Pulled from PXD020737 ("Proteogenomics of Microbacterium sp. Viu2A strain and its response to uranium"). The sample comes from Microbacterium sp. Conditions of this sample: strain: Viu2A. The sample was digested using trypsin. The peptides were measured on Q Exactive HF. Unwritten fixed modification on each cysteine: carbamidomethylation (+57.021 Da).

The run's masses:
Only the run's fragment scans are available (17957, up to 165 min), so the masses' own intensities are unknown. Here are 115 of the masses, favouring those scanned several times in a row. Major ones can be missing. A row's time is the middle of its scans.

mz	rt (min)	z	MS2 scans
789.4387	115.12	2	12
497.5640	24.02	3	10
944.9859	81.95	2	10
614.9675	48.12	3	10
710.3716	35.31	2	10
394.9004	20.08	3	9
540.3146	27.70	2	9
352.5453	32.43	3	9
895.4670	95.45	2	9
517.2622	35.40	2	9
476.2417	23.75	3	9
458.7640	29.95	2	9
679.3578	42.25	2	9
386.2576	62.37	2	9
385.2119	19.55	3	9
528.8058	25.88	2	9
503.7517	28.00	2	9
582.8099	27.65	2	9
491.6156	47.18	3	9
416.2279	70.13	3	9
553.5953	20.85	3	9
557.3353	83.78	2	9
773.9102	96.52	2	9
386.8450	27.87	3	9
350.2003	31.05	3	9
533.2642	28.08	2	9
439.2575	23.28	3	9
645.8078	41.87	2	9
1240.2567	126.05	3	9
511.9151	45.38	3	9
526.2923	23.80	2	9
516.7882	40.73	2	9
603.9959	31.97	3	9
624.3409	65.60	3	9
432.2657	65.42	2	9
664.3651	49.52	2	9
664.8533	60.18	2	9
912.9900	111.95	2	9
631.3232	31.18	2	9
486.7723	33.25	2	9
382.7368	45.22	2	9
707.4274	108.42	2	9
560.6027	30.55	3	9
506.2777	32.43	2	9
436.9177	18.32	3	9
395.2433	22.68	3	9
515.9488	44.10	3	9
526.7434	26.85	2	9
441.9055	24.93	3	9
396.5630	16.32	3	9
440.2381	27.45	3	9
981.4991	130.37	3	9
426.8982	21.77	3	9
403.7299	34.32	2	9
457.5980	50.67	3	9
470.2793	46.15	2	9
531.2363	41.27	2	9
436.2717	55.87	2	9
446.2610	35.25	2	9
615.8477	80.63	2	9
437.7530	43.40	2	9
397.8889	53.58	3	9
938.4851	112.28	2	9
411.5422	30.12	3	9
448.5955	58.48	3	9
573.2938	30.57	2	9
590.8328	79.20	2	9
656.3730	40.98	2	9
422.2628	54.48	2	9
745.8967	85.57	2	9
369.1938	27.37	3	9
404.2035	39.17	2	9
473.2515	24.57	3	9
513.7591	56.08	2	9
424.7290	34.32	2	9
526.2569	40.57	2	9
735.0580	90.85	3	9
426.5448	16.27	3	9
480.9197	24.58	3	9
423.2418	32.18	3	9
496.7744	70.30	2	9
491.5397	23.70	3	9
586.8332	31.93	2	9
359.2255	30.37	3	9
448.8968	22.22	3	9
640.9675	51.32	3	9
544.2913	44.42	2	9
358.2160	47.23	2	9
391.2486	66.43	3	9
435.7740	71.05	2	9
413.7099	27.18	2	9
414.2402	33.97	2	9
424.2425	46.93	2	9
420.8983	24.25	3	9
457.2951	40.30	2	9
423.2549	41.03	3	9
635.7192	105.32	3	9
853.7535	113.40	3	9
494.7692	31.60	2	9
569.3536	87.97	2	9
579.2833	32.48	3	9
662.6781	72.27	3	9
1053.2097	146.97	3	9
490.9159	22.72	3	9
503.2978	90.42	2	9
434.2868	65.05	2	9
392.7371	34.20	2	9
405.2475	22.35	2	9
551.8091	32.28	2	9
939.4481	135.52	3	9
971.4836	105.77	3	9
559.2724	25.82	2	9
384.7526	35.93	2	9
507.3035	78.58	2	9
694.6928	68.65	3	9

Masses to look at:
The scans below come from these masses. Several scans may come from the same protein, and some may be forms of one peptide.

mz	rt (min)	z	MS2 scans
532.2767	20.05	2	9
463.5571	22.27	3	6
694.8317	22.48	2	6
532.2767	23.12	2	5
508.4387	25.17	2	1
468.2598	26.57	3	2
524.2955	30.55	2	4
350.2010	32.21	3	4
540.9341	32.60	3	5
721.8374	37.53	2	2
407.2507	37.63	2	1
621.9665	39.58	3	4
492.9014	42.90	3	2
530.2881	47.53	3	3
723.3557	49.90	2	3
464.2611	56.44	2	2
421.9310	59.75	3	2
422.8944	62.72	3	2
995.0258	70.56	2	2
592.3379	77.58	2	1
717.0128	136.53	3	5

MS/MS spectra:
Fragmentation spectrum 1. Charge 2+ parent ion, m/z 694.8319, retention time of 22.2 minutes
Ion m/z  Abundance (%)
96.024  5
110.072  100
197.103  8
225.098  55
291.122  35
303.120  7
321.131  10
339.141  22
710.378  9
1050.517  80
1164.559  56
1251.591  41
Matched peaks:
y6: 710.378
y9 +PNE: 1050.517
y10 +N: 1164.559
y11 +S: 1251.591
b2 +HS: 225.098
b3 +N: 339.141
b3-H2O: 321.131
a2: 197.103
H immonium: 110.072
Sequence: HSNPNETTIYGR [0.90]
Source protein: Htaa domain-containing protein (F6W70_11720, A0AAD3X0I5, Microbacterium maritypicum)

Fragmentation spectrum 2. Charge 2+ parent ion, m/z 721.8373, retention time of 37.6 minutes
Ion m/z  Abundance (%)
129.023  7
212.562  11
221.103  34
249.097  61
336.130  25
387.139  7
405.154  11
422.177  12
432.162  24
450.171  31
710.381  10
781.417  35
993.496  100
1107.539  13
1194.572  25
Matched peaks:
y6: 710.381
y7 +A: 781.417
y9 +PD: 993.496
y10 +N: 1107.539
y11 +S: 1194.572
b2 +(pyro)-QH: 249.097
b3 +S: 336.130
b4 +N: 450.171
b4-H2O: 432.162
a2: 221.103
a4: 422.177
Sequence: (pyro)-QHSNPDASTIYAR [0.90]
Source protein: Htaa domain-containing protein (F6W70_11720, A0AAD3X0I5, Microbacterium maritypicum)

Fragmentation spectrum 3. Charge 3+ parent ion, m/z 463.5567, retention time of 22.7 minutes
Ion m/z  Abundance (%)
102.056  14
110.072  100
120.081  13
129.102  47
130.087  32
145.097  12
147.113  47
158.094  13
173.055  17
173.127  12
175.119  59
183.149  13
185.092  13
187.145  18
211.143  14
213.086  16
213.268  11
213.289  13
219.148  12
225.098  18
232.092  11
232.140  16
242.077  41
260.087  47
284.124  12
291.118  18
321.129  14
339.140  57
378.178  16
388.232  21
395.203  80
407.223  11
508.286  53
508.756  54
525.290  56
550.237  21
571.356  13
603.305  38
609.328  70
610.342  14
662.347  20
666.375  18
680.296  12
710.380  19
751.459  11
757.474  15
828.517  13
The same neutral mass as scan 1, at another charge and at about the same time. Recurring here: that scan's b2, b3 and y6.
Matched peaks:
y1 +R: 175.119
y2 +G: 232.140
y3 +Y: 395.203
y4 +I: 508.286
y5 +T: 609.328
y6 +T: 710.380
b2 +HS: 225.098
b3 +N: 339.140
b5 +PN: 550.237
y1-NH3: 158.094
y3-NH3: 378.178
b3-H2O: 321.129
E immonium: 102.056
H immonium: 110.072
Sequence: HSNPNETTIYGR [0.99]
Source protein: Htaa domain-containing protein (F6W70_11720, A0AAD3X0I5, Microbacterium maritypicum)

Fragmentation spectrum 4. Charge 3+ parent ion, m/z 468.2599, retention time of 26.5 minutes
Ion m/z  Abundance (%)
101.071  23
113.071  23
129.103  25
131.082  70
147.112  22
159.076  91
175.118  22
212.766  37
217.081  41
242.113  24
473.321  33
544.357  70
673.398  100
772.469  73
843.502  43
Matched peaks:
y1 +R: 175.118
y4 +GKI: 473.321
y5 +A: 544.357
y6 +E: 673.398
y7 +V: 772.469
y8 +A: 843.502
b2 +TG: 159.076
b3-H2O: 242.113
a2: 131.082
Q immonium: 101.071
Sequence: TGTTAQAVEAGKIR [0.99]
Source protein: Uncharacterized protein (NMQ05_10060, A0ACD4B1Q9, Microbacterium maritypicum)

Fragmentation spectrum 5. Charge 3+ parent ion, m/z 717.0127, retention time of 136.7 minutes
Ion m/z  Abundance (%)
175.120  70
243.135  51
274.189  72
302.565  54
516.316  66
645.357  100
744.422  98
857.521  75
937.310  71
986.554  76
Matched peaks:
y1 +R: 175.120
y2 +V: 274.189
y4 +LE: 516.316
y5 +E: 645.357
y6 +V: 744.422
y7 +L: 857.521
y8 +E: 986.554
b8: 937.310
internal EI: 243.135
Sequence: SDM(ox)VDDEEILELVELEVR [0.90]
Source protein: Elongation factor Tu (tuf, A0ACD4B3X4, Microbacterium maritypicum)

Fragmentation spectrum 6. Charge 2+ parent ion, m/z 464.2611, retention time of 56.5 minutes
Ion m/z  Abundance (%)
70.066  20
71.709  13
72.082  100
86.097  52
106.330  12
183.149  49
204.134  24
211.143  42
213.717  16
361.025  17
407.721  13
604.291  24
Matched peaks:
y2 +GK: 204.134
y6: 604.291
y8(2+) +PL: 407.721
b2 +LP: 211.143
a2: 183.149
P immonium: 70.066
L/I immonium: 86.097
Sequence: LPLIDGDGK [0.99]
Source protein: IMP dehydrogenase (guaB, A0ACD4B9H0, Microbacterium maritypicum)

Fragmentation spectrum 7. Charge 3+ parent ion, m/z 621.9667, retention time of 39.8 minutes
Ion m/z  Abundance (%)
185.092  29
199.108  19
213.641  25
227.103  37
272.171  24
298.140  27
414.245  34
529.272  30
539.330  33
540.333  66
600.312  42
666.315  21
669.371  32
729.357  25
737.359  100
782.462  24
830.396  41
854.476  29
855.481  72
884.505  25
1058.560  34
Matched peaks:
y2 +PR: 272.171
y4 +AA: 414.245
y5 +D: 529.272
y6 +A: 600.312
y7 +E: 729.357
y8 +T: 830.396
b5(2+): 298.140
b6 +A: 666.315
b7 +A: 737.359
internal PE-CO: 199.108
internal PE: 227.103
Sequence: HDQLTAAPEATEADAAPR [0.99]
Source protein: Multidrug transporter (NMQ05_17170, A0ACD4B5H9, Microbacterium maritypicum)

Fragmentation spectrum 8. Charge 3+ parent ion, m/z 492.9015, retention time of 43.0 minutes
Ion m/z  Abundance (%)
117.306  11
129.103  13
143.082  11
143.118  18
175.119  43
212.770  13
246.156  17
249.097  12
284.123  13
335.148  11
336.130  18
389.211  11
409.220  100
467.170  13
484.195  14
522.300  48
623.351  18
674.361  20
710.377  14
Matched peaks:
y1 +R: 175.119
y2 +A: 246.156
y3 +Y: 409.220
y4 +I: 522.300
y5 +T: 623.351
y6 +S: 710.377
b4: 484.195
b2-NH3: 249.097
b3-H2O: 335.148
b3-NH3: 336.130
b4-NH3: 467.170
internal PDA: 284.123
Sequence: QHSMPDASTIYAR [0.99]
Source protein: Htaa domain-containing protein (F6W70_11720, A0AAD3X0I5, Microbacterium maritypicum)

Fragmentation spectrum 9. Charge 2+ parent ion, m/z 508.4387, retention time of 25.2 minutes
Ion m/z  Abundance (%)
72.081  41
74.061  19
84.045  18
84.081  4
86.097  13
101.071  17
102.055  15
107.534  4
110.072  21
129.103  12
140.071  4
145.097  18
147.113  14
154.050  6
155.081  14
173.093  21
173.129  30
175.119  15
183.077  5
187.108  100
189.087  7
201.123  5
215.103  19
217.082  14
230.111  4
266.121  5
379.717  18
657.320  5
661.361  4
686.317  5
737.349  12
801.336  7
Matched peaks: nothing assigned
Sequence: unassigned

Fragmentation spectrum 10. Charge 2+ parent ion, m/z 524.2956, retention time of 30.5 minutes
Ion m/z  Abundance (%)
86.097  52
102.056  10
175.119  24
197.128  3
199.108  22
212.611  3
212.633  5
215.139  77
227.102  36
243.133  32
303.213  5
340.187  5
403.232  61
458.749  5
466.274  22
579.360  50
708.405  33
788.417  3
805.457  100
Matched peaks:
y1 +R: 175.119
y2 +K: 303.213
y3 +Y: 466.274
y4 +I: 579.360
y5 +E: 708.405
y6 +P: 805.457
y6(2+): 403.232
b2 +LE: 243.133
b3 +P: 340.187
y7-H2O(2+): 458.749
a2: 215.139
internal EP-CO: 199.108
internal EP: 227.102
L/I immonium: 86.097
E immonium: 102.056
Sequence: LEPEIYKR [0.99]
Source protein: ABC transporter family substrate-binding protein (F6W70_09620, A0AAD4A024, Microbacterium maritypicum)

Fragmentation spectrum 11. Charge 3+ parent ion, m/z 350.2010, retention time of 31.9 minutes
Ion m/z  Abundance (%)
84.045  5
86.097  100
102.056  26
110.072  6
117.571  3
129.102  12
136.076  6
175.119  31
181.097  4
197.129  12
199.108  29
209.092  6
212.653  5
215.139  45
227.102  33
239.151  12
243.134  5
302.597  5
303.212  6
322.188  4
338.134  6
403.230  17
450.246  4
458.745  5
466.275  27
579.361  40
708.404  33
Matched peaks: nothing assigned
Sequence: no peptide assigned

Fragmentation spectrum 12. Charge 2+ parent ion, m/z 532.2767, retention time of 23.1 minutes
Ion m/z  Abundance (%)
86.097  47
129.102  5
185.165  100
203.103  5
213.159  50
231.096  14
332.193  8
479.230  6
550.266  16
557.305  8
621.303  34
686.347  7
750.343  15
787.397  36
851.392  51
Matched peaks:
y3 +QGK: 332.193
y4 +M(ox): 479.230
y5 +A: 550.266
y6 +A: 621.303
y7 +E: 750.343
y8 +T: 851.392
b2 +VL: 213.159
y1-H2O: 129.102
y6-CH4SO: 557.305
y7-CH4SO: 686.347
y8-CH4SO: 787.397
a2: 185.165
internal TE-CO: 203.103
internal TE: 231.096
L/I immonium: 86.097
Sequence: VLTEAAM(ox)QGK [0.99]
Source protein: DNA-directed RNA polymerase subunit beta' (rpoC, A0A4Y4B5L0, Microbacterium maritypicum)

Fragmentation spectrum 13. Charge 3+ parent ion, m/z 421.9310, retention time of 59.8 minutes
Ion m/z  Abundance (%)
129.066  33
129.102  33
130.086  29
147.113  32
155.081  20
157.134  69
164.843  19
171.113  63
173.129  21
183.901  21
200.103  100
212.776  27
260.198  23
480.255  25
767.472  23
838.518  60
Matched peaks:
y1 +K: 147.113
y2 +L: 260.198
y7: 767.472
y8 +A: 838.518
b2 +IG: 171.113
y1-H2O: 129.102
y1-NH3: 130.086
internal GAA: 200.103
Sequence: IGAAIASHALVLK [0.90]
Source protein: Threonine--tRNA ligase (thrS, A0AAD3X8C7, Microbacterium maritypicum)

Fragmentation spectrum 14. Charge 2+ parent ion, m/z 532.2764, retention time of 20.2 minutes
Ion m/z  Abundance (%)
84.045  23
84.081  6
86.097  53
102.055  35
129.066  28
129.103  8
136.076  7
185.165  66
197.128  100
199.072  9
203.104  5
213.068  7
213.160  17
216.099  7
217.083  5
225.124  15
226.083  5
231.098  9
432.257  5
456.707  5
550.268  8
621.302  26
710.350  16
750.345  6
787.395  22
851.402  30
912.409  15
Same precursor as scan 12, but 3 min earlier. The peaks in common include that scan's b2, y5, y6, y7 and y8.
Matched peaks:
y5: 550.268
y6 +A: 621.302
y7 +E: 750.345
y8 +T: 851.402
b2 +VL: 213.160
y1-H2O: 129.103
y8-CH4SO: 787.395
a2: 185.165
E-H2O immonium: 84.045
K-NH3 immonium: 84.081
L/I immonium: 86.097
E immonium: 102.055
Sequence: VLTEAAM(ox)QGK [0.90]
Source protein: DNA-directed RNA polymerase subunit beta' (rpoC, A0A4Y4B5L0, Microbacterium maritypicum)

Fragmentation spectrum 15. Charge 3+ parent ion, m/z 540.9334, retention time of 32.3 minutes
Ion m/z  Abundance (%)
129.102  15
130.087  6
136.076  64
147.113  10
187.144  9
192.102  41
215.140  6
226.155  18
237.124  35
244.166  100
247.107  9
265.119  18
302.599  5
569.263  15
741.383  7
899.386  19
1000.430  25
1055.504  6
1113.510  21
Matched peaks:
y1 +K: 147.113
y2 +P: 244.166
y6: 741.383
y10: 1055.504
b2 +YT: 265.119
y1-H2O: 129.102
y1-NH3: 130.087
y2-H2O: 226.155
b2-H2O: 247.107
a2: 237.124
internal TL-CO: 187.144
internal TL: 215.140
Y immonium: 136.076
Sequence: YTLTSGADAPERDPK [0.90]
Source protein: ATP-binding protein (MLI01_01390, A0A4Y4B4Z1, Microbacterium maritypicum)

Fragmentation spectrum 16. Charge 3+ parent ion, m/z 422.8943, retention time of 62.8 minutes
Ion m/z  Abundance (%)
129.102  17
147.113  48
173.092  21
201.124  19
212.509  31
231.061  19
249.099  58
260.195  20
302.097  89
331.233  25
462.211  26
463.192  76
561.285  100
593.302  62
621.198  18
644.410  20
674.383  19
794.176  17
Matched peaks:
y1 +K: 147.113
y2 +L: 260.195
y3 +A: 331.233
y5 +DD: 561.285
b5: 593.302
y1-H2O: 129.102
b2-NH3: 249.099
b4-H2O: 462.211
b4-NH3: 463.192
internal DD: 231.061
internal DDA: 302.097
Sequence: QHVDLIDDALK [0.99]
Source protein: Ribosome recycling factor (frr, A0ACD4B1T8, Microbacterium maritypicum)

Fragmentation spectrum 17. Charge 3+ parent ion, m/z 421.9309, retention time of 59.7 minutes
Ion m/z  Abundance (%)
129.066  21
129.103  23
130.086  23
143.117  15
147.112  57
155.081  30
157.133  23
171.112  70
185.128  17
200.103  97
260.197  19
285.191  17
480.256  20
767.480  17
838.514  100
The same precursor as scan 13 and at about the same time. The peaks in common include scan 13's b2, y1, y2, y7 and y8.
Matched peaks:
y1 +K: 147.112
y2 +L: 260.197
y7: 767.480
y8 +A: 838.514
b2 +IG: 171.112
y1-H2O: 129.103
y1-NH3: 130.086
a2: 143.117
internal GA: 129.066
internal AI-CO: 157.133
internal AI: 185.128
internal GAA: 200.103
Sequence: IGAAIASHALVLK [0.90]
Source protein: Threonine--tRNA ligase (thrS, A0AAD3X8C7, Microbacterium maritypicum)

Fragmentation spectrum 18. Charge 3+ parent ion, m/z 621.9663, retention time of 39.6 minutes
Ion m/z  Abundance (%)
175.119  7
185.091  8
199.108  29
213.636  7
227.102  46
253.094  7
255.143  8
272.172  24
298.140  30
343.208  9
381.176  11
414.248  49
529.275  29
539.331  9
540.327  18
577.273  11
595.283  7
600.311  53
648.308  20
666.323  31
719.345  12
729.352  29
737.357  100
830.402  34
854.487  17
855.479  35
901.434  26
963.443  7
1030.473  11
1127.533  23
Same precursor as scan 7 and at about the same time. The peaks in common include scan 7's b6, b7, y2, y4, y5, y6, y7 and y8.
Matched peaks:
y1 +R: 175.119
y2 +P: 272.172
y3 +A: 343.208
y4 +A: 414.248
y5 +D: 529.275
y6 +A: 600.311
y7 +E: 729.352
y8 +T: 830.402
y9 +A: 901.434
y10 +E: 1030.473
y11 +P: 1127.533
b2 +HD: 253.094
b5 +QLT: 595.283
b6 +A: 666.323
b7 +A: 737.357
b9 +PE: 963.443
y2-NH3: 255.143
b5-H2O: 577.273
b6-H2O: 648.308
b7-H2O: 719.345
internal PE-CO: 199.108
internal PE: 227.102
internal APE: 298.140
Sequence: HDQLTAAPEATEADAAPR [0.99]
Source protein: Multidrug transporter (NMQ05_17170, A0ACD4B5H9, Microbacterium maritypicum)

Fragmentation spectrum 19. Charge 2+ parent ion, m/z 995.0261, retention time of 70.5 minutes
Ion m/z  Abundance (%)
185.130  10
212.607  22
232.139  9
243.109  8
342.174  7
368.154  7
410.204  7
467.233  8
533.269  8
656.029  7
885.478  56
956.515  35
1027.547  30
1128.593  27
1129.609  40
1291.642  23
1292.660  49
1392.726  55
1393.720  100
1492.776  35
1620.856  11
Matched peaks:
y2 +GR: 232.139
y5 +TAE: 533.269
y9: 885.478
y10 +A: 956.515
y11 +A: 1027.547
y12 +T: 1128.593
y13 +Y: 1291.642
y14 +T: 1392.726
b2 +IA: 185.130
b5-NH3: 410.204
internal ANG: 243.109
internal NGAV: 342.174
Sequence: IAANGAVTYTAAPAALTAEGR [0.90]
Source protein: Htaa domain-containing protein (F6W70_11720, A0AAD3X0I5, Microbacterium maritypicum)

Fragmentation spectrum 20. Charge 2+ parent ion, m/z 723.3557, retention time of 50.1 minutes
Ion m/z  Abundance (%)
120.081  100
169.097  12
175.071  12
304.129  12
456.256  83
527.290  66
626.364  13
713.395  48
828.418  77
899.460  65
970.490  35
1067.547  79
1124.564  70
Matched peaks:
y4: 456.256
y5 +A: 527.290
y6 +V: 626.364
y7 +S: 713.395
y8 +D: 828.418
y9 +A: 899.460
y10 +A: 970.490
y11 +P: 1067.547
y12 +G: 1124.564
b2 +SS: 175.071
b3-H2O: 304.129
internal PA: 169.097
F immonium: 120.081
Sequence: SSFGPAADSVAPSPR [0.99]
Source protein: Isoleucine--tRNA ligase (ileS, A0ACD4BAE7, Microbacterium maritypicum)

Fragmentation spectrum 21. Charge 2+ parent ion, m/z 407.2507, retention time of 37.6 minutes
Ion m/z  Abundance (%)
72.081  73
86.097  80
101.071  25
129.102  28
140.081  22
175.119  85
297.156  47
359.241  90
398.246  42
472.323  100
Matched peaks:
y1 +R: 175.119
y3 +LA: 359.241
b5: 398.246
L/I immonium: 86.097
Sequence: ALAAAGLAR [0.80]; alternatively none of these [0.20]
Source protein: CMD domain protein (F6W70_04450, A0A4Y4B1W8, Microbacterium maritypicum), if the peptide is right

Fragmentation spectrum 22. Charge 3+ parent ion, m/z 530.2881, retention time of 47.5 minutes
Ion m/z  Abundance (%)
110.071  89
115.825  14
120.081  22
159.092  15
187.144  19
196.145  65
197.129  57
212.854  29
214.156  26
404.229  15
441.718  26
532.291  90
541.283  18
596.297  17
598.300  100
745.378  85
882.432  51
Matched peaks:
y3(2+) +VFK: 197.129
b8: 882.432
b8(2+): 441.718
H immonium: 110.071
F immonium: 120.081
W immonium: 159.092
Sequence: TTVWIHSGSNLVFK [0.60]; alternatively none of these [0.40]
Source protein: DUF7882 domain-containing protein (MLI01_23630, A0A4Y4B6S2, Microbacterium maritypicum), if the peptide is right

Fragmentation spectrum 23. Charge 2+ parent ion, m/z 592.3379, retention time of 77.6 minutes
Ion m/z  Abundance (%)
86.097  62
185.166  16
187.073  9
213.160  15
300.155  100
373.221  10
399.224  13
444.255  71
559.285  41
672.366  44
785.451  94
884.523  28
Matched peaks:
y3 +PTR: 373.221
y4 +A: 444.255
y5 +D: 559.285
y6 +L: 672.366
y7 +L: 785.451
y8 +V: 884.523
b2 +AD: 187.073
b3 +L: 300.155
b4 +V: 399.224
internal LV-CO: 185.166
internal LV: 213.160
L/I immonium: 86.097
Sequence: ADLVLLDAPTR [0.99]
Source protein: Imidazolonepropionase (hutI, A0AAD3X1T7, Microbacterium maritypicum)

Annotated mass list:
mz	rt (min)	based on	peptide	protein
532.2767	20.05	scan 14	VLTEAAM(ox)QGK	rpoC
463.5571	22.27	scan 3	HSNPNETTIYGR	Htaa domain-containing protein (A0AAD3X0I5)
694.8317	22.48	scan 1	HSNPNETTIYGR	Htaa domain-containing protein (A0AAD3X0I5)
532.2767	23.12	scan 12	VLTEAAM(ox)QGK	rpoC
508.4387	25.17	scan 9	unlabelled	-
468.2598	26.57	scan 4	TGTTAQAVEAGKIR	Uncharacterized protein (A0ACD4B1Q9)
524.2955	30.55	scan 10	LEPEIYKR	ABC transporter family substrate-binding protein (A0AAD4A024)
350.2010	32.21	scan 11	unlabelled	-
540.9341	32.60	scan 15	YTLTSGADAPERDPK	ATP-binding protein (A0A4Y4B4Z1)
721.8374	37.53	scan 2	(pyro)-QHSNPDASTIYAR	Htaa domain-containing protein (A0AAD3X0I5)
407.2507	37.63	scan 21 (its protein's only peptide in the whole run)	ALAAAGLAR (uncertain)	CMD domain protein (A0A4Y4B1W8), if the peptide is right (rests on one peptide)
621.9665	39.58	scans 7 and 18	HDQLTAAPEATEADAAPR	Multidrug transporter (A0ACD4B5H9)
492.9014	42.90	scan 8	QHSMPDASTIYAR	Htaa domain-containing protein (A0AAD3X0I5)
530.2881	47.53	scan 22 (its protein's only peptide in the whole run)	TTVWIHSGSNLVFK (uncertain)	DUF7882 domain-containing protein (A0A4Y4B6S2), if the peptide is right (rests on one peptide)
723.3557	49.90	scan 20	SSFGPAADSVAPSPR	ileS
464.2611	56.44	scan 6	LPLIDGDGK	guaB
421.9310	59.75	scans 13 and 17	IGAAIASHALVLK	thrS
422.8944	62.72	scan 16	QHVDLIDDALK	frr
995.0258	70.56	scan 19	IAANGAVTYTAAPAALTAEGR	Htaa domain-containing protein (A0AAD3X0I5)
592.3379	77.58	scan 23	ADLVLLDAPTR	hutI
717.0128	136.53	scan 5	SDM(ox)VDDEEILELVELEVR	tuf

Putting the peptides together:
- Scans 1, 2, 3, 8 and 19: 4 peptides of Htaa domain-containing protein (F6W70_11720, A0AAD3X0I5, Microbacterium maritypicum). These scans cover residues 128-139, 447-459, 721-733 and 999-1019 of its 1398 residues.